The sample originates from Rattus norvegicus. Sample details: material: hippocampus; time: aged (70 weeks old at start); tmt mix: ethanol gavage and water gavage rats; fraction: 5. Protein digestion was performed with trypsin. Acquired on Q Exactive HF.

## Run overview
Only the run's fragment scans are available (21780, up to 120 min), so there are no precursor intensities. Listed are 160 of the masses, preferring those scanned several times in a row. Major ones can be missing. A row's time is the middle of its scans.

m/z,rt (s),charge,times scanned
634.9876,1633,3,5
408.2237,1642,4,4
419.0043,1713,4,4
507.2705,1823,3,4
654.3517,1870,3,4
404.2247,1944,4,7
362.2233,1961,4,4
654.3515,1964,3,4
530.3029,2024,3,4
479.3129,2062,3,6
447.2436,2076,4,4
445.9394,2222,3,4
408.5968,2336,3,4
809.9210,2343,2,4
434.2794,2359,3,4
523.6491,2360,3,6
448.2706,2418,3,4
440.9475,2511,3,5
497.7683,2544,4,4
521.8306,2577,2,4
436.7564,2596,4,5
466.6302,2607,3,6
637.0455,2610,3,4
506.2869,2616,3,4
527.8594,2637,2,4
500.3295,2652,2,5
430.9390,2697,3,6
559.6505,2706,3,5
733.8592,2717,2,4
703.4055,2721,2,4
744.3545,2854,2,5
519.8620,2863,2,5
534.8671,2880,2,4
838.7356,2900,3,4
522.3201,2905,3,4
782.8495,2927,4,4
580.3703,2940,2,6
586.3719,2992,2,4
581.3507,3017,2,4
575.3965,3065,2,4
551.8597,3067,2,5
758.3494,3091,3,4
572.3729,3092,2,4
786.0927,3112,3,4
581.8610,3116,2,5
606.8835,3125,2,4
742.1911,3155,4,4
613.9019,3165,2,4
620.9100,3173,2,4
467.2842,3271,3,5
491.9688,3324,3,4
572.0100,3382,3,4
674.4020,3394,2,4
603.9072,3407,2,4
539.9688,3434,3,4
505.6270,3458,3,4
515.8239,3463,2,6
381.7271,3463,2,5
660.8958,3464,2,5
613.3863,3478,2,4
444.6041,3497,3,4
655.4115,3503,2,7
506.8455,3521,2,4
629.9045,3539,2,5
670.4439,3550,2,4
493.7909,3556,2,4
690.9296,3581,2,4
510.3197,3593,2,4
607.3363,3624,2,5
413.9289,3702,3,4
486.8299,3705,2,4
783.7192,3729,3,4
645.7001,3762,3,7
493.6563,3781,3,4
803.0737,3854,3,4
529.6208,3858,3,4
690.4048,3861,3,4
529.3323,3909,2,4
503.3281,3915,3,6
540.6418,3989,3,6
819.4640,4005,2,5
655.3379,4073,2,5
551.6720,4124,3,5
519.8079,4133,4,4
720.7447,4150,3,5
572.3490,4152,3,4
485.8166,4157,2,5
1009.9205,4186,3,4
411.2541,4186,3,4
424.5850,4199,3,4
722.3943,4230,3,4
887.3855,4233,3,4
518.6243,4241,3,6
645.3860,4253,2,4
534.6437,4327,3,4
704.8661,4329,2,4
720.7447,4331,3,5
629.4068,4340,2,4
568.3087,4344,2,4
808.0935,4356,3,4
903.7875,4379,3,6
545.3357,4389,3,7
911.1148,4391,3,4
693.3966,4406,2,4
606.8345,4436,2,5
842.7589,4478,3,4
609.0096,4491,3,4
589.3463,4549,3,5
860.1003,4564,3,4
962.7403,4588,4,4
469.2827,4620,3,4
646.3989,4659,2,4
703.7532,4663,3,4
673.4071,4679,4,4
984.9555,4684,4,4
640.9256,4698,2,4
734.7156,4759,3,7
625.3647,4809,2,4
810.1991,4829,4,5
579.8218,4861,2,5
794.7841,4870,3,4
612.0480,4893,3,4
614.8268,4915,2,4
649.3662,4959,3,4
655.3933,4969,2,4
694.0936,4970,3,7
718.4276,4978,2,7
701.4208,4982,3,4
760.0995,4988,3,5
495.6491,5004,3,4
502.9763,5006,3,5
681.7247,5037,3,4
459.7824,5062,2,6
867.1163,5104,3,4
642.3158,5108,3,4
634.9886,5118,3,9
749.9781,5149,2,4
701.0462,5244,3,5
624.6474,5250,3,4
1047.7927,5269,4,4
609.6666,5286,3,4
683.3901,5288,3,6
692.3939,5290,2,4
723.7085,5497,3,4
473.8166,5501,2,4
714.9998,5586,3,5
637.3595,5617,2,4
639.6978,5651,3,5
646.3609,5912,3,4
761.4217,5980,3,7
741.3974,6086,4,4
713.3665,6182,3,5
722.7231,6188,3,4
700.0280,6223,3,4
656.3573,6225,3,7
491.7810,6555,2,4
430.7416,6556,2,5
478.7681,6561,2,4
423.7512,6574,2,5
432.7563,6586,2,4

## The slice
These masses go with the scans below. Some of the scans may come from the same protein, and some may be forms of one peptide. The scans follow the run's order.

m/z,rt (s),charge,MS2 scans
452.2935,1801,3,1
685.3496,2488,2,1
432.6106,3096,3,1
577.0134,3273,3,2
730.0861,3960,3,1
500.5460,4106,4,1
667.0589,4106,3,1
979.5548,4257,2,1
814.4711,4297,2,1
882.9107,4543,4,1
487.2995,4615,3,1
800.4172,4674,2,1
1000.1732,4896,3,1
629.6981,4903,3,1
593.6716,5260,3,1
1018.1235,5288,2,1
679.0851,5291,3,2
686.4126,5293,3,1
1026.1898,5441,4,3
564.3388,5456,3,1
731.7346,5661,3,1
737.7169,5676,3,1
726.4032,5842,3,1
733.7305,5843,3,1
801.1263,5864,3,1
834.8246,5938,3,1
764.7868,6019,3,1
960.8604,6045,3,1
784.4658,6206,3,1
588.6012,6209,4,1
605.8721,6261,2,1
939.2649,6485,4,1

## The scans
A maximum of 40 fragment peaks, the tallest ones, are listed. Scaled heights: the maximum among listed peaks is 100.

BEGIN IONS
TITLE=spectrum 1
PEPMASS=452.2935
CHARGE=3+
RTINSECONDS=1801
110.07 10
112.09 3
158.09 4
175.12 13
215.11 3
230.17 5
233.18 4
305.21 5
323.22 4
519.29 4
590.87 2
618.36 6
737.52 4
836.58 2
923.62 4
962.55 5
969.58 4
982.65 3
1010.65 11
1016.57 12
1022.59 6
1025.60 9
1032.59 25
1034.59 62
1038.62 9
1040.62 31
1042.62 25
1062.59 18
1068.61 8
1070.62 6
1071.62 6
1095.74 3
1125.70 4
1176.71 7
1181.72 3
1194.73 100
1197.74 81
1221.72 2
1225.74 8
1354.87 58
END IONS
Candidate peptides:
  [TMTpro]-K[TMTpro]VSSIGR	0.90
Peaks accounted for:
* 1354.87 = precursor
* 175.12 = y1
* 1010.65 = b4
* 618.36 = y6
* 305.21 = whole tag
* 158.09 = y1-NH3
* 923.62 = b3
* 519.29 = y5
* 737.52 = b1
* 112.09 = immonium R-NH3
* 982.65 = a4
* 215.11 = y2-NH3
* 836.58 = b2

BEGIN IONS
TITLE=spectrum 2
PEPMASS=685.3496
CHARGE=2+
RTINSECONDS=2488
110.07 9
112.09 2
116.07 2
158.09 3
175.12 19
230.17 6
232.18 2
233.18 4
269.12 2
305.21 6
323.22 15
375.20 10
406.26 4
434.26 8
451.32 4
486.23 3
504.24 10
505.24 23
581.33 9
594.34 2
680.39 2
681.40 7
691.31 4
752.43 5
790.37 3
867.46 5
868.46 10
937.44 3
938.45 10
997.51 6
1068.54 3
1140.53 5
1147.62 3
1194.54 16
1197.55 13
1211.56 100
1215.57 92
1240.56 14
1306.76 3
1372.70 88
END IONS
Candidate peptides:
  [TMTpro]-EFVADEAER	0.90
Peaks accounted for:
* 175.12 = y1
* 504.24 = y4
* 375.20 = y3
* 581.33 = b2
* 434.26 = b1
* 305.21 = whole tag
* 406.26 = a1
* 158.09 = y1-NH3
* 486.23 = y4-H2O
* 112.09 = immonium R-NH3
* 680.39 = b3

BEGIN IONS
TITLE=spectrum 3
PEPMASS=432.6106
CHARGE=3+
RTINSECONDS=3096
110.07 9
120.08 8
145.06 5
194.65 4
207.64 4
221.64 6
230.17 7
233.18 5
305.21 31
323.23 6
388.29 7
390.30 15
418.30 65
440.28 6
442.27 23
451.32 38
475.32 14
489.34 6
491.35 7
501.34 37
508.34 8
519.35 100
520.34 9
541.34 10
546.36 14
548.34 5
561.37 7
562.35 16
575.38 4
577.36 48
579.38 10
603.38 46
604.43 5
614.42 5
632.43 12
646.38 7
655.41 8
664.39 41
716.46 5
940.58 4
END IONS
Candidate peptides:
  [TMTpro]-LTISGS[Dehydrated]K[TMTpro]	0.45
  [TMTpro]-ITISGS[Dehydrated]K[TMTpro]	0.45
Mass alone cannot separate the I and L versions.
Peaks accounted for (best match):
* 519.35 = b2
* 418.30 = b1
* 577.36 = y3
* 664.39 = y4
* 451.32 = y1
* 501.34 = b2-H2O
* 305.21 = whole tag
* 390.30 = a1
* 632.43 = b3
* 520.34 = y2
* 646.38 = y4-H2O
* 491.35 = a2
* 614.42 = b3-H2O
* 604.43 = a3
* 145.06 = internal SG

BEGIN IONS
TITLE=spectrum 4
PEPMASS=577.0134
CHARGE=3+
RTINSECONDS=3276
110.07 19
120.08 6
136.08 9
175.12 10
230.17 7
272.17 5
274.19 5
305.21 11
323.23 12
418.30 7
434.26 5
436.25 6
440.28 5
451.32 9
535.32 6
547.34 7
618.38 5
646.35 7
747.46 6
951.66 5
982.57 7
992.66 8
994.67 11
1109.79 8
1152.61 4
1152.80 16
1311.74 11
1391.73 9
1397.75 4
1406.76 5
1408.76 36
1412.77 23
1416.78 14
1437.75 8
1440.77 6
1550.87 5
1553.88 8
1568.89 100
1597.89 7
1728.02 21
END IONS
Candidate peptides:
  [TMTpro]-ISLEFNNK[TMTpro]R	0.90
Peaks accounted for:
* 1311.74 = y8
* 305.21 = whole tag
* 175.12 = y1
* 982.57 = y5
* 418.30 = b1
* 120.08 = immonium F
* 747.46 = b4

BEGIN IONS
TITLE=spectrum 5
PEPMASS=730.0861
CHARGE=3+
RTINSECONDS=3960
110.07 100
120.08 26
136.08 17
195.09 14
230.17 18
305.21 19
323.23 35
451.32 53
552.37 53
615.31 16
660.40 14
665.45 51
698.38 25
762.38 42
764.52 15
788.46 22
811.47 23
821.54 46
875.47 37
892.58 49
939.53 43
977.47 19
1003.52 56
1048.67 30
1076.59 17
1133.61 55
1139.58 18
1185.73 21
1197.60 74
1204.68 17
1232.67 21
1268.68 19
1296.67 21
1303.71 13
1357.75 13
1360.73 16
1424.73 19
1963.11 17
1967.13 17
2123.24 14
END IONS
Candidate peptides:
  [TMTpro]-M[Oxidation]YFIQHGVAGVITK[TMTpro]	0.99
Peaks accounted for:
* 110.07 = immonium H
* 1197.60 = b7
* 1003.52 = b5
* 1133.61 = b7-CH4SO
* 552.37 = y2
* 451.32 = y1
* 665.45 = y3
* 892.58 = y6
* 821.54 = y5
* 939.53 = b5-CH4SO
* 762.38 = b3
* 875.47 = b4
* 1048.67 = y8
* 120.08 = immonium F
* 698.38 = b3-CH4SO
* 811.47 = b4-CH4SO
* 1232.67 = b8-CH4SO
* 1185.73 = y9
* 1296.67 = b8
* 1268.68 = a8
* 305.21 = whole tag
* 1424.73 = b10
* 136.08 = immonium Y
* 1076.59 = b6-CH4SO
* 1360.73 = b10-CH4SO
* 615.31 = b2
* 764.52 = y4
* 195.09 = internal HG
* 1303.71 = b9-CH4SO

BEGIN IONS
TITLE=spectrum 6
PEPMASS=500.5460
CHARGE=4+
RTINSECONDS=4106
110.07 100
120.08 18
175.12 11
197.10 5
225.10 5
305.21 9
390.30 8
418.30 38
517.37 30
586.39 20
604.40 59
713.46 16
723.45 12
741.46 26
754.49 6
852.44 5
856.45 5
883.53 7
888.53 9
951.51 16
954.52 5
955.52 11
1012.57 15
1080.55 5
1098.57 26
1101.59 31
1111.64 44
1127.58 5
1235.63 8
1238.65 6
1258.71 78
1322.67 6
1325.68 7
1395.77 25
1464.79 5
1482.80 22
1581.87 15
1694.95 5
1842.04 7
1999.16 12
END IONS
Candidate peptides:
  [TMTpro]-LVSHFVEEFK[TMTpro]R	0.99
Peaks accounted for:
* 110.07 = immonium H
* 1258.71 = y7
* 604.40 = b3
* 1111.64 = y6
* 418.30 = b1
* 517.37 = b2
* 741.46 = b4
* 1395.77 = y8
* 1482.80 = y9
* 586.39 = b3-H2O
* 120.08 = immonium F
* 713.46 = a4
* 1012.57 = y5
* 1581.87 = y10
* 723.45 = b4-H2O
* 1999.16 = precursor
* 175.12 = y1
* 888.53 = b5
* 305.21 = whole tag
* 390.30 = a1
* 883.53 = y4
* 754.49 = y3
* 1464.79 = y9-H2O
* 225.10 = internal SH
* 197.10 = internal SH-CO

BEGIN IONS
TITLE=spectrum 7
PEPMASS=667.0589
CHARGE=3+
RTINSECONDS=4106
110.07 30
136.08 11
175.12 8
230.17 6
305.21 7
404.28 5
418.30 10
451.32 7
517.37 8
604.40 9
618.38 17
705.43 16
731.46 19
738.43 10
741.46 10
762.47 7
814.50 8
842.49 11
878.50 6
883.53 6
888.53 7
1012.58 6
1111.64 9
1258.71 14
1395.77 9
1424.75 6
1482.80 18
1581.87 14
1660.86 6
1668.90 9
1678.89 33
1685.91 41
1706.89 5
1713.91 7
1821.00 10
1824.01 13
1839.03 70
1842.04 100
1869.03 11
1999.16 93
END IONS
The same neutral mass as scan 6, in a different charge state and at about the same time. The peaks in common include scan 6's y1, y4, y5, y6, y7, y8, y9 and y10.
Candidate peptides:
  [TMTpro]-LVSHFVEEFK[TMTpro]R	0.99
Peaks accounted for:
* 1999.16 = precursor
* 110.07 = immonium H
* 1482.80 = y9
* 1581.87 = y10
* 1258.71 = y7
* 741.46 = b4
* 418.30 = b1
* 604.40 = b3
* 1395.77 = y8
* 1111.64 = y6
* 175.12 = y1
* 517.37 = b2
* 888.53 = b5
* 305.21 = whole tag
* 883.53 = y4
* 1012.58 = y5
Probable second peptide in the scan: [TMTpro]-VVDLM[Oxidation]AYM[Oxidation]ASK[TMTpro]E (3+), giving b3 618.38, b4 731.46, y4 738.43, b5 878.50

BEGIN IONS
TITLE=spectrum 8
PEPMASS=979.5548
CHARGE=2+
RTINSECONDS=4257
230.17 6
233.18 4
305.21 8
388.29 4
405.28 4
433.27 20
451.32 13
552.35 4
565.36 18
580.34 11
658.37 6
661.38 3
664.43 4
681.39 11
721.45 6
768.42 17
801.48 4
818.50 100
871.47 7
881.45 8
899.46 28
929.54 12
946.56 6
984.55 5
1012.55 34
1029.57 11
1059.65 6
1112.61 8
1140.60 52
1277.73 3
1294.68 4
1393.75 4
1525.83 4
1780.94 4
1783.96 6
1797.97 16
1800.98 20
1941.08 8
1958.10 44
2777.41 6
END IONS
Candidate peptides:
  [TMTpro]-QFTSMLQPGVNK[TMTpro]	0.99
Peaks accounted for:
* 818.50 = y5
* 1140.60 = b7
* 1958.10 = precursor
* 1012.55 = b6
* 899.46 = b5
* 433.27 = b1
* 565.36 = y2
* 768.42 = b4
* 451.32 = y1
* 929.54 = y6-NH3
* 681.39 = b3
* 580.34 = b2
* 1112.61 = a7
* 881.45 = b5-H2O
* 305.21 = whole tag
* 871.47 = a5
* 946.56 = y6
* 721.45 = y4
* 1059.65 = y7
* 984.55 = a6
* 801.48 = y5-NH3
* 1525.83 = y11
* 664.43 = y3
* 552.35 = a2
* 1393.75 = b10
* 405.28 = a1
* 1294.68 = b9
* 1277.73 = y9

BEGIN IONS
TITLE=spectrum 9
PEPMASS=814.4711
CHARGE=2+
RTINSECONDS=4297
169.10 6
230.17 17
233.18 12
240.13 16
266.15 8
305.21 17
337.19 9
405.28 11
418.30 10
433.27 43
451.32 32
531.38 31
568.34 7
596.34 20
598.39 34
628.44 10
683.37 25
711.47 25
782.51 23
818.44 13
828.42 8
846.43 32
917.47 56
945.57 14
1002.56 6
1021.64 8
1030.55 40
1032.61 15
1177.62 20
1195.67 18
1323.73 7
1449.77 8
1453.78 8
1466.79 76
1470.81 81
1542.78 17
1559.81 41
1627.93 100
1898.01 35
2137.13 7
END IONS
Candidate peptides:
  [TMTpro]-QYSYALFK[TMTpro]	0.99
Peaks accounted for:
* 1627.93 = precursor
* 917.47 = b5
* 433.27 = b1
* 1030.55 = b6
* 598.39 = y2
* 846.43 = b4
* 451.32 = y1
* 711.47 = y3
* 683.37 = b3
* 782.51 = y4
* 1177.62 = b7
* 596.34 = b2
* 1195.67 = y7
* 305.21 = whole tag
* 1032.61 = y6
* 945.57 = y5
* 818.44 = a4
* 405.28 = a1
* 828.42 = b4-H2O
* 568.34 = a2
* 1002.56 = a6

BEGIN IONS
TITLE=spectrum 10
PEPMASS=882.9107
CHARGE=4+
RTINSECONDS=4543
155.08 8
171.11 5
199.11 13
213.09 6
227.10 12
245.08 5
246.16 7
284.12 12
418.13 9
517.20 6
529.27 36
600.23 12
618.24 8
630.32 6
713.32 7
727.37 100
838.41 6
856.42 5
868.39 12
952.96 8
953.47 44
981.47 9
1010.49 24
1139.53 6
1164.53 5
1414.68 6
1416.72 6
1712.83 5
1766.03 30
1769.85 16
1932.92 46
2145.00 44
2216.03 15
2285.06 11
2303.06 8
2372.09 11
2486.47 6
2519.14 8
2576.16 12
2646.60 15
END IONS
Candidate peptides:
  [Acetyl]-MEDVTLHIVERPYSGYPDASSEGPEPTPGEAR	0.99
Peaks accounted for:
* 727.37 = y7
* 1932.92 = b16
* 2145.00 = b18
* 953.47 = y9
* 529.27 = y5
* 1010.49 = y10
* 1769.85 = b15
* 2216.03 = b19
* 199.11 = internal PT
* 227.10 = internal PE
* 868.39 = b7
* 284.12 = internal PDA
* 600.23 = b5-H2O
* 2576.16 = b23
* 2285.06 = b20-H2O
* 2372.09 = b21-H2O
* 981.47 = b8
* 418.13 = b3
* 155.08 = internal GP
* 2303.06 = b20
* 2519.14 = b22
* 618.24 = b5
* 246.16 = y2
* 713.32 = b6-H2O
* 838.41 = y8-H2O
* 517.20 = b4
* 630.32 = y6
* 213.09 = internal PD
* 1139.53 = y11
* 245.08 = internal ED
* 1712.83 = b14
* 171.11 = internal PT-CO
* 856.42 = y8

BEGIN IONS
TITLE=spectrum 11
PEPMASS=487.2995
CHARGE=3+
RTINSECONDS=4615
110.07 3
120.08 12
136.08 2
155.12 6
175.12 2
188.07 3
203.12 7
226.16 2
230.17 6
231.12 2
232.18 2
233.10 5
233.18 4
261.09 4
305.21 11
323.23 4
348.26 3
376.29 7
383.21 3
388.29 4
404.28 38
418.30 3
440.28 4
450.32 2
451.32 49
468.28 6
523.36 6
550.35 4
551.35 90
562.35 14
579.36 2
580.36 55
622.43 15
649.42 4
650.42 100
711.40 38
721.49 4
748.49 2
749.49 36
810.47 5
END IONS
Candidate peptides:
  [TMTpro]-VFVVMEK[TMTpro]	0.99
Peaks accounted for:
* 650.42 = b3
* 551.35 = b2
* 580.36 = y2
* 451.32 = y1
* 711.40 = y3
* 404.28 = b1
* 749.49 = b4
* 622.43 = a3
* 562.35 = y2-H2O
* 120.08 = immonium F
* 305.21 = whole tag
* 376.29 = a1
* 203.12 = internal VM-CO
* 523.36 = a2
* 233.10 = internal ME-CO
* 810.47 = y4
* 261.09 = internal ME
* 721.49 = a4
* 231.12 = internal VM
* 226.16 = y1^2

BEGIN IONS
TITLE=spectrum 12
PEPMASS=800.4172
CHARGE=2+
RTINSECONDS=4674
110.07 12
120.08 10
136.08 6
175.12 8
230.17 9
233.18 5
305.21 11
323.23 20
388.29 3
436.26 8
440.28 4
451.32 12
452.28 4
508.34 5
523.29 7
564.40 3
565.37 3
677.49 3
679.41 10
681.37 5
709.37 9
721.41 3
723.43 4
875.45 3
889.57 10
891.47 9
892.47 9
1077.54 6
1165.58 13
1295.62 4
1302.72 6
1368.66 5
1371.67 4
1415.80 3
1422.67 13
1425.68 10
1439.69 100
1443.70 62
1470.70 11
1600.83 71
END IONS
Candidate peptides:
  [TMTpro]-MSWPSSFQGLR	0.90
Peaks accounted for:
* 305.21 = whole tag
* 120.08 = immonium F
* 709.37 = b3
* 892.47 = y8 isotope
* 891.47 = y8
* 175.12 = y1
* 436.26 = b1
* 523.29 = b2
* 1077.54 = y9
* 681.37 = a3
* 875.45 = b5-H2O

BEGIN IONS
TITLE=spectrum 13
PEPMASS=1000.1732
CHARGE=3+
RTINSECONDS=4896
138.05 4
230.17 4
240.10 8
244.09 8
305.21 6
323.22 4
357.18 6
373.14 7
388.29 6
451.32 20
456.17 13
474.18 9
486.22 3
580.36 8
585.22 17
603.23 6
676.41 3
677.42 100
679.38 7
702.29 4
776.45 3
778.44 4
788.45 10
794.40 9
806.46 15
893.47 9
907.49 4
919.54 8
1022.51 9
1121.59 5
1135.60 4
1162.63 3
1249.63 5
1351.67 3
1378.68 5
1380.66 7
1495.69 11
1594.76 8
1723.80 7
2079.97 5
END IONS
Candidate peptides:
  [Acetyl]-SQDTEVDMK[TMTpro]DVELNELEPEK[TMTpro]	0.99
Peaks accounted for:
* 677.42 = y3
* 451.32 = y1
* 585.22 = b5-H2O
* 806.46 = y4
* 456.17 = b4-H2O
* 1495.69 = b10
* 788.45 = y4-H2O
* 794.40 = internal DMK[TMTpro]D
* 474.18 = b4
* 919.54 = y5
* 580.36 = y2
* 240.10 = b2-H2O
* 1594.76 = b11
* 244.09 = internal QD
* 1380.66 = b9
* 1723.80 = b12
* 679.38 = internal DMK[TMTpro]
* 373.14 = b3
* 603.23 = b5
* 357.18 = internal ELN
* 305.21 = whole tag
* 2079.97 = b15
* 778.44 = internal VDMK[TMTpro]
* 702.29 = b6
* 776.45 = internal K[TMTpro]DVE
* 1162.63 = y7
* 486.22 = internal ELNE

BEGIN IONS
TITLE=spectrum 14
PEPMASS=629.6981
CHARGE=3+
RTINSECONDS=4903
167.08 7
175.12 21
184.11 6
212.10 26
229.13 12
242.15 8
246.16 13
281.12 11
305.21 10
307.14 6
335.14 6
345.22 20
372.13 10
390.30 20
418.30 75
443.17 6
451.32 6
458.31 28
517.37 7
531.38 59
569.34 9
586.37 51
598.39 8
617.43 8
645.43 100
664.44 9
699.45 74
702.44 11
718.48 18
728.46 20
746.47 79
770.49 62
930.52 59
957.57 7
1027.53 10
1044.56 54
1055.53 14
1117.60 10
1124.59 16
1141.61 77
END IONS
Candidate peptides:
  [TMTpro]-ILNTPNC[Carbamidomethyl]ALQIVAR	0.99
Peaks accounted for:
* 645.43 = b3
* 746.47 = b4
* 1141.61 = y10
* 418.30 = b1
* 699.45 = y6
* 770.49 = y7
* 531.38 = b2
* 930.52 = y8
* 1044.56 = y9
* 586.37 = y5
* 458.31 = y4
* 212.10 = internal PN
* 175.12 = y1
* 728.46 = b4-H2O
* 390.30 = a1
* 345.22 = y3
* 718.48 = a4
* 1124.59 = y10-NH3
* 246.16 = y2
* 229.13 = y2-NH3
* 1027.53 = y9-NH3
* 305.21 = whole tag
* 372.13 = internal PNC[Carbamidomethyl]
* 1117.60 = b7
* 569.34 = y5-NH3
* 617.43 = a3
* 242.15 = internal LQ
* 957.57 = b6
* 184.11 = internal PN-CO
* 443.17 = internal PNC[Carbamidomethyl]A

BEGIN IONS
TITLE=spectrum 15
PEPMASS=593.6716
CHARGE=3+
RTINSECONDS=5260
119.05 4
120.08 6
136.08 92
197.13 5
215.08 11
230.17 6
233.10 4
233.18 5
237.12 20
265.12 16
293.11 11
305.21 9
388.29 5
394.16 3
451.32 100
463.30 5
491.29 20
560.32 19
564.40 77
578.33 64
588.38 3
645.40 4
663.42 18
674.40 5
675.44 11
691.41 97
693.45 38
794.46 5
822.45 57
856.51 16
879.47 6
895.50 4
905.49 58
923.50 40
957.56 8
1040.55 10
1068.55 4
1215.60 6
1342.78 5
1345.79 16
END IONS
Candidate peptides:
  [TMTpro]-WSIMTYELK[TMTpro]	0.99
Peaks accounted for:
* 451.32 = y1
* 691.41 = b3
* 136.08 = immonium Y
* 564.40 = y2
* 578.33 = b2
* 905.49 = b5-H2O
* 822.45 = b4
* 923.50 = b5
* 693.45 = y3
* 237.12 = internal TY-CO
* 491.29 = b1
* 560.32 = b2-H2O
* 663.42 = a3
* 265.12 = internal TY
* 856.51 = y4
* 215.08 = internal MT-H2O
* 675.44 = y3-H2O
* 293.11 = internal YE
* 305.21 = whole tag
* 957.56 = y5
* 1215.60 = b7
* 463.30 = a1
* 794.46 = a4
* 1068.55 = b6-H2O
* 233.10 = internal MT
* 895.50 = a5
* 394.16 = internal TYE

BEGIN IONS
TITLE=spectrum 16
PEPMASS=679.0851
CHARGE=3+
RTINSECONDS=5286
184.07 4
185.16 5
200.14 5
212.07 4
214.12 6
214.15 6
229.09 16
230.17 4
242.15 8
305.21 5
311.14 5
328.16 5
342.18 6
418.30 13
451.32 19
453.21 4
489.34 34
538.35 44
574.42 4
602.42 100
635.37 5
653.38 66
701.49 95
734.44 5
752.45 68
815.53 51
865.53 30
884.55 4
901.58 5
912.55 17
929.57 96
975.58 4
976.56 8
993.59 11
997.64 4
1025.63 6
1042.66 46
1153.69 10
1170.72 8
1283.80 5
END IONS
Candidate peptides:
  [TMTpro]-LALVNNLQIVDSK[TMTpro]	0.99
Peaks accounted for:
* 602.42 = b3
* 929.57 = b6
* 701.49 = b4
* 752.45 = y4
* 653.38 = y3
* 815.53 = b5
* 1042.66 = b7
* 538.35 = y2
* 489.34 = b2
* 865.53 = y5
* 451.32 = y1
* 912.55 = b6-NH3
* 229.09 = internal NN
* 418.30 = b1
* 993.59 = y6
* 1153.69 = b8-NH3
* 1170.72 = b8
* 242.15 = internal LQ
* 976.56 = y6-NH3
* 214.12 = internal VN
* 342.18 = internal NNL
* 1025.63 = b7-NH3
* 214.15 = internal LQ-CO
* 635.37 = y3-H2O
* 305.21 = whole tag
* 901.58 = a6
* 734.44 = y4-H2O
* 328.16 = internal VNN
* 1283.80 = b9
* 975.58 = y6-H2O
* 574.42 = a3

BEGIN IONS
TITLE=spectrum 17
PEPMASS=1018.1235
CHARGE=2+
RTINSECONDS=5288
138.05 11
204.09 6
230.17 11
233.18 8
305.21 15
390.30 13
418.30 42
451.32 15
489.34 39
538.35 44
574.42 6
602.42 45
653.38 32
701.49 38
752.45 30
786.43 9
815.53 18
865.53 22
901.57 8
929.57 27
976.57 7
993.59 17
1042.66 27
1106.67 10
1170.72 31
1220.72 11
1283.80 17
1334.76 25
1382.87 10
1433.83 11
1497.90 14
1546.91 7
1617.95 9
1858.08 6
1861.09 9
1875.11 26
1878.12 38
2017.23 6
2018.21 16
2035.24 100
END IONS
The same neutral mass as scan 16, at another charge and at about the same time. Recurring here: scan 16's b8, b9, y1, y2, y3, y4, y5 and y6.
Candidate peptides:
  [TMTpro]-LALVNNLQIVDSK[TMTpro]	0.99
Peaks accounted for:
* 2035.24 = precursor
* 602.42 = b3
* 538.35 = y2
* 418.30 = b1
* 489.34 = b2
* 701.49 = b4
* 653.38 = y3
* 1170.72 = b8
* 752.45 = y4
* 929.57 = b6
* 1042.66 = b7
* 1334.76 = y9
* 865.53 = y5
* 815.53 = b5
* 1283.80 = b9
* 993.59 = y6
* 305.21 = whole tag
* 451.32 = y1
* 1497.90 = b11
* 390.30 = a1
* 1433.83 = y10
* 1220.72 = y8
* 1382.87 = b10
* 1106.67 = y7
* 1617.95 = y12
* 901.57 = a6
* 976.57 = y6-NH3
* 1546.91 = y11
* 574.42 = a3

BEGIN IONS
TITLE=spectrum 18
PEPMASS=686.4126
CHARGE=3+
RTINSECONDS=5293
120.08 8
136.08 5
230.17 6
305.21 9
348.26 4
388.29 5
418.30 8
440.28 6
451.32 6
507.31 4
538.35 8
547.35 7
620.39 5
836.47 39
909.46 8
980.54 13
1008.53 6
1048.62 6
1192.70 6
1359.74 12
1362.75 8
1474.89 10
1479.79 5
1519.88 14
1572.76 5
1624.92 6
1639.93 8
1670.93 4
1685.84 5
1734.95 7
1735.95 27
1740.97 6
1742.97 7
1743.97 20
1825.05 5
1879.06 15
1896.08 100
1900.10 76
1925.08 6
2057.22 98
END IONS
Candidate peptides: unassigned

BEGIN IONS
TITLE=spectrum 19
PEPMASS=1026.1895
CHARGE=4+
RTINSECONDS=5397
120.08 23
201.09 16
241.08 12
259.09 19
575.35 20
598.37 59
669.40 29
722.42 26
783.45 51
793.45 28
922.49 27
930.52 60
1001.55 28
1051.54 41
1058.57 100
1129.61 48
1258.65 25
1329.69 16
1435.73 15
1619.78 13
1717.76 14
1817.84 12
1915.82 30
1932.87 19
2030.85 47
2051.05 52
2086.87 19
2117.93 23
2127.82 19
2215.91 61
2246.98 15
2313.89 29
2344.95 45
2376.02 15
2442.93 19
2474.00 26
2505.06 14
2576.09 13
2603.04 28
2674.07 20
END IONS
Candidate peptides: no confident match

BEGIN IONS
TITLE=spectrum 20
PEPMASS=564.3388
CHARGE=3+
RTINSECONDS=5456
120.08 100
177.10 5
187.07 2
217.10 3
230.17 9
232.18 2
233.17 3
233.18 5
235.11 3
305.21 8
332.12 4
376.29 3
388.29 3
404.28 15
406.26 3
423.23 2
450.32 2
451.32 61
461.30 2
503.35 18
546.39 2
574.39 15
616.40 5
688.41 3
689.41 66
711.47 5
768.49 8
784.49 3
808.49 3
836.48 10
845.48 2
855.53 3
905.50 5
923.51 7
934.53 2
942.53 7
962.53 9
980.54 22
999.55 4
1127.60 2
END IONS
Candidate peptides:
  [TMTpro]-VVADFSGFLK[TMTpro]	0.99
Peaks accounted for:
* 120.08 = immonium F
* 689.41 = b4
* 451.32 = y1
* 980.54 = b7
* 503.35 = b2
* 574.39 = b3
* 404.28 = b1
* 836.48 = b5
* 962.53 = b7-H2O
* 768.49 = y4
* 305.21 = whole tag
* 923.51 = b6
* 711.47 = y3
* 905.50 = b6-H2O
* 217.10 = internal FS-H2O
* 855.53 = y5
* 376.29 = a1
* 808.49 = a5
* 235.11 = internal FS
* 546.39 = a3
* 187.07 = internal AD
* 1127.60 = b8

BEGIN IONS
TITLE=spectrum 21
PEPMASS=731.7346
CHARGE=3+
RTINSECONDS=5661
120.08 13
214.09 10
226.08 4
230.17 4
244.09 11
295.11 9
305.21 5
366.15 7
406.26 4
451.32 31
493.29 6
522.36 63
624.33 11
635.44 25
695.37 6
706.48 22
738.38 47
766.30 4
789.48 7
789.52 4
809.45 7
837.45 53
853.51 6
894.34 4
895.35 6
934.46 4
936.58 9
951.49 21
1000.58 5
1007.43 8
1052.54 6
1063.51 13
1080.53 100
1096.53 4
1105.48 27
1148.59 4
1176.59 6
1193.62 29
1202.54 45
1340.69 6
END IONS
Candidate peptides:
  [TMTpro]-TSMNVNEIFM[Oxidation]AIAK[TMTpro]	0.99
Peaks accounted for:
* 1080.53 = b7
* 522.36 = y2
* 837.45 = b5
* 738.38 = b4
* 451.32 = y1
* 1193.62 = b8
* 635.44 = y3
* 706.48 = y4
* 951.49 = b6
* 120.08 = immonium F
* 1063.51 = b7-NH3
* 244.09 = internal NE
* 624.33 = b3
* 295.11 = internal FM[Oxidation]
* 936.58 = y6-CH4SO
* 809.45 = a5
* 366.15 = internal FM[Oxidation]A
* 1176.59 = b8-NH3
* 853.51 = y5
* 1052.54 = a7
* 1340.69 = b9
* 493.29 = b2
* 1000.58 = y6
* 305.21 = whole tag
* 406.26 = b1
* 934.46 = b6-NH3
* 226.08 = internal NE-H2O

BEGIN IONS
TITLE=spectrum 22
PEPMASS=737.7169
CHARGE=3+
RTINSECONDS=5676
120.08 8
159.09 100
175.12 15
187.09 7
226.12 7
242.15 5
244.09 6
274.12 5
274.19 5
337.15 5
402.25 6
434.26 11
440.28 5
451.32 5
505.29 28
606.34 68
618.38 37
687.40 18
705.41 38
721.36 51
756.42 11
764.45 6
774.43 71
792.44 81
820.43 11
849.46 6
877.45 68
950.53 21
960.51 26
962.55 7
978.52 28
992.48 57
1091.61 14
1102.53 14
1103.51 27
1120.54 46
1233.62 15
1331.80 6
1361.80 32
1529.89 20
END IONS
Candidate peptides:
  [TMTpro]-EALSSWLQDGVDGFQVR	0.99
Peaks accounted for:
* 159.09 = immonium W
* 792.44 = b5
* 774.43 = b5-H2O
* 606.34 = y5
* 877.45 = y8
* 992.48 = y9
* 721.36 = y6
* 1120.54 = y10
* 705.41 = b4
* 618.38 = b3
* 505.29 = b2
* 978.52 = b6
* 1103.51 = y10-NH3
* 960.51 = b6-H2O
* 950.53 = a6
* 687.40 = b4-H2O
* 175.12 = y1
* 1233.62 = y11
* 1091.61 = b7
* 1102.53 = y10-H2O
* 434.26 = b1
* 820.43 = y7
* 120.08 = immonium F
* 402.25 = y3
* 244.09 = internal QD
* 764.45 = a5
* 274.12 = internal SW
* 242.15 = internal LQ
* 274.19 = y2

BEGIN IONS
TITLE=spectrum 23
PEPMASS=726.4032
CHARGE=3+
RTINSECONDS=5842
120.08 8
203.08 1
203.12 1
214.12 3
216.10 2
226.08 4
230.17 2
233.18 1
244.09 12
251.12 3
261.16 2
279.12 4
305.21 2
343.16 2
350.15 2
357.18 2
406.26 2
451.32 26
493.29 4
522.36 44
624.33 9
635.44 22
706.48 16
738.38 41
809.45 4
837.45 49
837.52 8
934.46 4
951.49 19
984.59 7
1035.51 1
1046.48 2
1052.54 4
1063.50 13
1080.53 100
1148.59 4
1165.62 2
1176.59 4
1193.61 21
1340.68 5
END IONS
Relative to scan 21, this peptide measures about 15.99 Da lighter. Recurring here: scan 21's b6, b7, b8, b9, y1, y2, y3 and y4. Shifted by that mass: that scan's y5 to 837.52, y6 to 984.59.
Candidate peptides:
  [TMTpro]-TSMNVNEIFMAIAK[TMTpro]	0.98
Peaks accounted for:
* 1080.53 = b7
* 837.45 = b5
* 522.36 = y2
* 738.38 = b4
* 451.32 = y1
* 635.44 = y3
* 1193.61 = b8
* 951.49 = b6
* 706.48 = y4
* 1063.50 = b7-NH3
* 244.09 = internal NE
* 624.33 = b3
* 837.52 = y5
* 120.08 = immonium F
* 984.59 = y6
* 1340.68 = b9
* 493.29 = b2
* 1176.59 = b8-NH3
* 809.45 = a5
* 1052.54 = a7
* 934.46 = b6-NH3
* 279.12 = internal FM
* 226.08 = internal NE-H2O
* 251.12 = internal FM-CO
* 214.12 = internal NV
* 350.15 = internal FMA
* 305.21 = whole tag
* 406.26 = b1
* 343.16 = internal VNE
* 357.18 = internal NEI
* 216.10 = internal NE-CO
* 1165.62 = a8
* 261.16 = internal IF
* 203.08 = internal MA

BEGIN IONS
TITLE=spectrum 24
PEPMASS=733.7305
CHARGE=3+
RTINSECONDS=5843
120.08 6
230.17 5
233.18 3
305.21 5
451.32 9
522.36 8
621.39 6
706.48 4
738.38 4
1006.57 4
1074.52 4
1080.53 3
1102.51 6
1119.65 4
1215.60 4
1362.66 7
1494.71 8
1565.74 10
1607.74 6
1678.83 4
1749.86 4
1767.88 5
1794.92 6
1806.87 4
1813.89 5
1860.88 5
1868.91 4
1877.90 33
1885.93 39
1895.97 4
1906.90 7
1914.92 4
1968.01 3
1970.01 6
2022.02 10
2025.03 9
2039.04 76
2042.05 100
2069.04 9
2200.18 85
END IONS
Candidate peptides:
  [TMTpro]-TSMNVNEIFMAIAK[TMTpro] + a sodium ion in place of a proton (+21.982 Da) (site open)	0.40
Peaks accounted for:
* 451.32 = y1
* 522.36 = y2
* 1362.66 = b9
* 1102.51 = b7
* 120.08 = immonium F
* 305.21 = whole tag
* 1215.60 = b8
* 706.48 = y4
* 738.38 = b4
* 1074.52 = a7

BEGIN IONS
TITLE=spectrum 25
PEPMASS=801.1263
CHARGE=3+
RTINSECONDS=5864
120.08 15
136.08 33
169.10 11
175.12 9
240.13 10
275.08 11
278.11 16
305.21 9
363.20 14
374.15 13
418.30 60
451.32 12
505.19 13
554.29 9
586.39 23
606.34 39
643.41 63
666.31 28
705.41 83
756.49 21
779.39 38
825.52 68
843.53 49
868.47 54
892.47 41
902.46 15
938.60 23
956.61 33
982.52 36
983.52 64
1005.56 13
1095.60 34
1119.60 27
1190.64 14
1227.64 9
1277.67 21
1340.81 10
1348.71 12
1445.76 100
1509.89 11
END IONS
Candidate peptides:
  [TMTpro]-LPAGISLPASANLLLSTDSTR	0.99
Peaks accounted for:
* 1445.76 = y14
* 825.52 = b6-H2O
* 643.41 = b4
* 418.30 = b1
* 843.53 = b6
* 892.47 = y8
* 779.39 = y7
* 956.61 = b7
* 666.31 = y6
* 1119.60 = y10
* 586.39 = b3
* 938.60 = b7-H2O
* 1277.67 = y12
* 756.49 = b5
* 1190.64 = y11
* 363.20 = y3
* 1005.56 = y9
* 1348.71 = y13
* 169.10 = internal PA
* 1509.89 = b13
* 554.29 = internal PASANL
* 175.12 = y1
* 305.21 = whole tag

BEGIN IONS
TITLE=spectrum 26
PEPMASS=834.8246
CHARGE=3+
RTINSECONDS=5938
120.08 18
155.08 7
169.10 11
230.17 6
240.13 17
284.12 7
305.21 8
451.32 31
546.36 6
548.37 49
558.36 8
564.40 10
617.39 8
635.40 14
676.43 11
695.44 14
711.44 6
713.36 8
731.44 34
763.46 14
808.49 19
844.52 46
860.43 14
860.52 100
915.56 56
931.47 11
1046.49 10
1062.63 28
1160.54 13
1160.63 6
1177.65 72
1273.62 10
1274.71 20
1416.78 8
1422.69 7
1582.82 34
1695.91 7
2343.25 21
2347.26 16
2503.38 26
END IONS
Candidate peptides:
  [TMTpro]-LQANLAFDPAALLPGASPK[TMTpro]	0.99
Peaks accounted for:
* 860.52 = y6
* 1177.65 = b8
* 915.56 = b6
* 548.37 = y2
* 844.52 = b5
* 731.44 = b4
* 451.32 = y1
* 1062.63 = b7
* 1274.71 = b9
* 120.08 = immonium F
* 240.13 = internal PAA
* 635.40 = y3
* 763.46 = y5
* 169.10 = internal PA
* 305.21 = whole tag
* 1416.78 = b11
* 617.39 = b3
* 284.12 = internal DPA
* 155.08 = internal PG
* 1160.63 = b8-NH3
* 546.36 = b2

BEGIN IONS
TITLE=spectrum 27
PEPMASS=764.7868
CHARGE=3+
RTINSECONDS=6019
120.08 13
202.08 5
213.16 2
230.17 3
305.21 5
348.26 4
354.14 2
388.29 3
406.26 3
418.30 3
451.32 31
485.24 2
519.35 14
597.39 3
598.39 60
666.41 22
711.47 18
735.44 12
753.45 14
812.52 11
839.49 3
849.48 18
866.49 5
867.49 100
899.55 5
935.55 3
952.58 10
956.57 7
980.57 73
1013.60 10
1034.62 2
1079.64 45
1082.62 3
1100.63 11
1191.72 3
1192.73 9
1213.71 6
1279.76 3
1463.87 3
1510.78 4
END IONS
Candidate peptides:
  [TMTpro]-TLFSNIVLSGGSTLFK[TMTpro]	0.99
Peaks accounted for:
* 867.49 = b5
* 980.57 = b6
* 598.39 = y2
* 1079.64 = b7
* 451.32 = y1
* 666.41 = b3
* 711.47 = y3
* 849.48 = b5-H2O
* 519.35 = b2
* 753.45 = b4
* 120.08 = immonium F
* 735.44 = b4-H2O
* 1100.63 = y8
* 812.52 = y4
* 1013.60 = y7
* 952.58 = a6
* 1192.73 = b8
* 956.57 = y6
* 1213.71 = y9
* 202.08 = internal SN
* 899.55 = y5
* 305.21 = whole tag
* 839.49 = a5
* 1279.76 = b9
* 406.26 = b1
* 1082.62 = y8-H2O
* 213.16 = internal IV

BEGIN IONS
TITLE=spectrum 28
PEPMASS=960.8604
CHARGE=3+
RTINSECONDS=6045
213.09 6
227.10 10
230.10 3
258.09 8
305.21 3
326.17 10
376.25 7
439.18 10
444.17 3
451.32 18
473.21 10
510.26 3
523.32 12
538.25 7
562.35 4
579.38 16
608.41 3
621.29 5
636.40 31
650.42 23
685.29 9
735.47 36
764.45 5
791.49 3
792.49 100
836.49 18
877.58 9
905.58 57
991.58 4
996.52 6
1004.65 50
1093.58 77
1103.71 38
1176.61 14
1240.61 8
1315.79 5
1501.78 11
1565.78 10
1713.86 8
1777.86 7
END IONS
Candidate peptides:
  [TMTpro]-AFLVGIVVPDPEVM[Oxidation]PC[Carbamidomethyl]WAQK[TMTpro]	0.99
Peaks accounted for:
* 792.49 = b5
* 1093.58 = y6
* 905.58 = b6
* 1004.65 = b7
* 1103.71 = b8
* 735.47 = b4
* 636.40 = b3
* 650.42 = y3
* 836.49 = y4
* 451.32 = y1
* 579.38 = y2
* 1176.61 = y7-CH4SO
* 523.32 = b2
* 1501.78 = y10-CH4SO
* 473.21 = internal PEVM[Oxidation]
* 1565.78 = y10
* 326.17 = internal PEV
* 439.18 = internal PDPE
* 227.10 = internal PE
* 685.29 = internal PDPEVM[Oxidation]
* 877.58 = a6
* 258.09 = internal PC[Carbamidomethyl]
* 1713.86 = y12-CH4SO
* 1240.61 = y7
* 538.25 = internal PDPEV
* 1777.86 = y12
* 376.25 = b1
* 996.52 = y5
* 213.09 = internal PD
* 1315.79 = b10
* 562.35 = y2-NH3
* 444.17 = internal PC[Carbamidomethyl]W
* 305.21 = whole tag
* 230.10 = internal PC[Carbamidomethyl]-CO
* 608.41 = a3

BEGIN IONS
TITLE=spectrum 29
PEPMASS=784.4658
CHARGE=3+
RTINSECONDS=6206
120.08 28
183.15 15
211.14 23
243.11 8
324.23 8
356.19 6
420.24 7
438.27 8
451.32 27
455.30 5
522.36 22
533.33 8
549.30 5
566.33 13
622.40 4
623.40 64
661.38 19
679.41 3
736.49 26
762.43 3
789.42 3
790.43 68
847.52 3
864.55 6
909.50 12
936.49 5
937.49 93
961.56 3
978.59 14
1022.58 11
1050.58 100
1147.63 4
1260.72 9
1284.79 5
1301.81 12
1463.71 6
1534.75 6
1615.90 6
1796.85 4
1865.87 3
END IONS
Candidate peptides:
  [TMTpro]-DLQEFIPLINQITAK[TMTpro]	0.99
Peaks accounted for:
* 1050.58 = b6
* 937.49 = b5
* 790.43 = b4
* 623.40 = y3
* 120.08 = immonium F
* 451.32 = y1
* 736.49 = y4
* 211.14 = internal IP
* 522.36 = y2
* 661.38 = b3
* 183.15 = internal IP-CO
* 978.59 = y6
* 566.33 = internal PLINQ
* 1301.81 = y9
* 909.50 = a5
* 1022.58 = a6
* 1260.72 = b8
* 438.27 = internal PLIN
* 533.33 = b2
* 243.11 = internal NQ
* 324.23 = internal IPL
* 420.24 = b1
* 356.19 = internal INQ
* 864.55 = y5
* 1615.90 = b11
* 1284.79 = y9-NH3
* 1147.63 = b7
* 762.43 = a4
* 961.56 = y6-NH3
* 847.52 = y5-NH3
* 679.41 = internal PLINQI

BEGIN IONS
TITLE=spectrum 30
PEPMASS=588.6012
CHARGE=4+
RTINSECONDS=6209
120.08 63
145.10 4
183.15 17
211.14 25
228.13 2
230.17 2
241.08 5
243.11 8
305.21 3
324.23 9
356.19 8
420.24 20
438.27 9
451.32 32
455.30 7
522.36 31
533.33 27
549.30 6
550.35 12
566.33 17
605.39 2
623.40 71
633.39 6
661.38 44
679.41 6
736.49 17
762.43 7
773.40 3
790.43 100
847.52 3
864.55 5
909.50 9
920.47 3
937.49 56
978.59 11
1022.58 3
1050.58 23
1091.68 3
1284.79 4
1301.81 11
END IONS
The same neutral mass as scan 29, at another charge and at about the same time. The peaks in common include that scan's b6, y1, y2, y3, y4, y5, y6 and y9.
Candidate peptides:
  [TMTpro]-DLQEFIPLINQITAK[TMTpro]	0.99
Peaks accounted for:
* 790.43 = b4
* 623.40 = y3
* 120.08 = immonium F
* 937.49 = b5
* 661.38 = b3
* 451.32 = y1
* 522.36 = y2
* 533.33 = b2
* 211.14 = internal IP
* 1050.58 = b6
* 420.24 = b1
* 566.33 = internal PLINQ
* 736.49 = y4
* 183.15 = internal IP-CO
* 978.59 = y6
* 1301.81 = y9
* 438.27 = internal PLIN
* 324.23 = internal IPL
* 909.50 = a5
* 243.11 = internal NQ
* 356.19 = internal INQ
* 762.43 = a4
* 679.41 = internal PLINQI
* 633.39 = a3
* 864.55 = y5
* 1284.79 = y9-NH3
* 305.21 = whole tag
* 773.40 = b4-NH3
* 847.52 = y5-NH3
* 1091.68 = y7
* 1022.58 = a6
* 920.47 = b5-NH3
* 228.13 = internal IN
* 605.39 = y3-H2O

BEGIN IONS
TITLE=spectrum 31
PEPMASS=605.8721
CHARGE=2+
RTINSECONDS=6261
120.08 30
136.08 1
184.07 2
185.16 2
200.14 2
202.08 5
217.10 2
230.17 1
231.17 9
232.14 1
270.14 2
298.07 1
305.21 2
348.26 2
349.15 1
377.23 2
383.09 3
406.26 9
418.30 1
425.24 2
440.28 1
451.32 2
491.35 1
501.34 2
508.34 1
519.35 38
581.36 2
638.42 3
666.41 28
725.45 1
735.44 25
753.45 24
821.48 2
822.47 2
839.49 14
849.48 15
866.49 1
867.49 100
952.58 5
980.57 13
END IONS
Compared with scan 27, the neutral mass is about 1081.61 Da lighter. Recurring here: that scan's b1, b2, b3, b4, b5 and b6.
Candidate peptides:
  [TMTpro]-TLFSNIVL	0.99
Peaks accounted for:
* 867.49 = b5
* 519.35 = b2
* 120.08 = immonium F
* 666.41 = b3
* 735.44 = b4-H2O
* 753.45 = b4
* 849.48 = b5-H2O
* 839.49 = a5
* 980.57 = b6
* 231.17 = y2
* 406.26 = b1
* 202.08 = internal SN
* 952.58 = a6
* 638.42 = a3
* 501.34 = b2-H2O
* 305.21 = whole tag
* 184.07 = internal SN-H2O
* 725.45 = a4
* 491.35 = a2
* 349.15 = internal FSN

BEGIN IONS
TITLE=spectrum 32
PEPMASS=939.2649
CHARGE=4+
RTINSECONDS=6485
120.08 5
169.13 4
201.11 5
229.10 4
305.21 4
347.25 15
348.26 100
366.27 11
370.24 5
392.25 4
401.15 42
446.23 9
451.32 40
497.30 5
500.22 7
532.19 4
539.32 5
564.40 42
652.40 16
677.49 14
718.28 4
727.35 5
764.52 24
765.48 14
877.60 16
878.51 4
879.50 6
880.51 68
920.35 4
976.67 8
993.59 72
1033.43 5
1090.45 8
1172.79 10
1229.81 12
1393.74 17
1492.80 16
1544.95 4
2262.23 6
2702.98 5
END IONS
Candidate peptides:
  [TMTpro]-SFLLDLPMGDVPMDGMSVSDLGPVVLSLLK[TMTpro]	0.99
Peaks accounted for:
* 993.59 = b6
* 880.51 = b5
* 564.40 = y2
* 401.15 = internal PMGD
* 451.32 = y1
* 764.52 = y4
* 1393.74 = b10
* 877.60 = y5
* 1492.80 = b11
* 652.40 = b3
* 765.48 = b4
* 677.49 = y3
* 1229.81 = y9
* 1172.79 = y8
* 976.67 = y6
* 500.22 = internal PMGDV
* 2262.23 = y19
* 201.11 = internal PM-CO
* 539.32 = b2
* 120.08 = immonium F
* 392.25 = b1
* 1544.95 = y12
* 305.21 = whole tag
* 229.10 = internal PM
* 532.19 = internal PMDGM

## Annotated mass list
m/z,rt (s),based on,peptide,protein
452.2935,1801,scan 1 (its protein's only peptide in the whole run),[TMTpro]-K[TMTpro]VSSIGR,Pip4p1 (rests on one peptide)
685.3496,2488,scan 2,[TMTpro]-EFVADEAER,Rps6ka5
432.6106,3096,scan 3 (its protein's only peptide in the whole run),[TMTpro]-LTISGS[Dehydrated]K[TMTpro] (I or L uncertain),Grm7 (rests on one peptide)
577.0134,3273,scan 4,[TMTpro]-ISLEFNNK[TMTpro]R,Dgkh
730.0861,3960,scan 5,[TMTpro]-M[Oxidation]YFIQHGVAGVITK[TMTpro],Hcn1
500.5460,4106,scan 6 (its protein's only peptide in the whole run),[TMTpro]-LVSHFVEEFK[TMTpro]R,Hspa1b (or a close relative) (rests on one peptide)
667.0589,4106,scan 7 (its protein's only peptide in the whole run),[TMTpro]-LVSHFVEEFK[TMTpro]R,Hspa1b (or a close relative) (rests on one peptide)
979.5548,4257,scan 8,[TMTpro]-QFTSMLQPGVNK[TMTpro],Hcn1
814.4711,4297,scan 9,[TMTpro]-QYSYALFK[TMTpro],Hcn1 (or a close relative)
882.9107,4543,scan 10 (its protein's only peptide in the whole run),[Acetyl]-MEDVTLHIVERPYSGYPDASSEGPEPTPGEAR,Cavin1 (rests on one peptide)
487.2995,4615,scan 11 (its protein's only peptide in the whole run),[TMTpro]-VFVVMEK[TMTpro],Prkd1 (or a close relative) (rests on one peptide)
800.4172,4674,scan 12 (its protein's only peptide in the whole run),[TMTpro]-MSWPSSFQGLR,Pde4d (rests on one peptide)
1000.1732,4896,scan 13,[Acetyl]-SQDTEVDMK[TMTpro]DVELNELEPEK[TMTpro],Slc3a2
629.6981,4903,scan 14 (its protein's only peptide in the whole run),[TMTpro]-ILNTPNC[Carbamidomethyl]ALQIVAR,Cxcl12 (rests on one peptide)
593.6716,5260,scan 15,[TMTpro]-WSIMTYELK[TMTpro],Dgkh
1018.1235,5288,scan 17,[TMTpro]-LALVNNLQIVDSK[TMTpro],Relch
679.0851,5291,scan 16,[TMTpro]-LALVNNLQIVDSK[TMTpro],Relch
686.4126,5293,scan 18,unknown,-
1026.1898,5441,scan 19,unknown,-
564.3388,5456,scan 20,[TMTpro]-VVADFSGFLK[TMTpro],Acsl6
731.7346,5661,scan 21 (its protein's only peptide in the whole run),[TMTpro]-TSMNVNEIFM[Oxidation]AIAK[TMTpro],Rab5a (rests on one peptide)
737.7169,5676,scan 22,[TMTpro]-EALSSWLQDGVDGFQVR,Slc3a2
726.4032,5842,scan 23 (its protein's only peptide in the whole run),[TMTpro]-TSMNVNEIFMAIAK[TMTpro],Rab5a (rests on one peptide)
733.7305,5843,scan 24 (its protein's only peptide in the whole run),"[TMTpro]-TSMNVNEIFMAIAK[TMTpro], carrying a sodium ion in place of a proton (+21.982 Da) at an undetermined site (only a guess)","Rab5a, if the peptide is right (rests on one peptide)"
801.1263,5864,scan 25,[TMTpro]-LPAGISLPASANLLLSTDSTR,Slc3a2
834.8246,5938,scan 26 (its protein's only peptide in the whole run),[TMTpro]-LQANLAFDPAALLPGASPK[TMTpro],Rcsd1 (rests on one peptide)
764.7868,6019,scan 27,[TMTpro]-TLFSNIVLSGGSTLFK[TMTpro],Actr1a
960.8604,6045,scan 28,[TMTpro]-AFLVGIVVPDPEVM[Oxidation]PC[Carbamidomethyl]WAQK[TMTpro],Acsl6
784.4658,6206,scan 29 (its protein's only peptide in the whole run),[TMTpro]-DLQEFIPLINQITAK[TMTpro],Xpot (rests on one peptide)
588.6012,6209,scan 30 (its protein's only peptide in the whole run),[TMTpro]-DLQEFIPLINQITAK[TMTpro],Xpot (rests on one peptide)
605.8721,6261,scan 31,[TMTpro]-TLFSNIVL,Actr1a
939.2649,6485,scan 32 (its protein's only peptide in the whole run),[TMTpro]-SFLLDLPMGDVPMDGMSVSDLGPVVLSLLK[TMTpro],Nmral1 (rests on one peptide)

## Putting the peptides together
- Scans 4 and 15: 2 peptides of Diacylglycerol kinase (Dgkh, D3ZSZ6). These scans cover residues 648-656 and 968-976 of its 1404 residues.
- Scans 5, 8 and 9: 3 peptides of Potassium/sodium hyperpolarization-activated cyclic nucleotide-gated channel 1 (Hcn1, Q9JKB0). These scans cover residues 86-97, 333-340 and 501-514 of its 902 residues. 1 of the peptides could also come from a close relative.
- Scans 13, 22 and 25: 3 peptides of Amino acid transporter heavy chain SLC3A2 (Slc3a2, Q794F9). These scans cover residues 2-21, 226-242 and 477-497 of its 527 residues.
- Scans 20 and 28: 2 peptides of Long-chain-fatty-acid--CoA ligase 6 (Acsl6, P33124). These scans cover residues 293-302 and 595-614 of its 697 residues.
- Scans 27 and 31: 2 peptides of Alpha-centractin (Actr1a, P85515). These scans cover residues 293-308 of its 376 residues.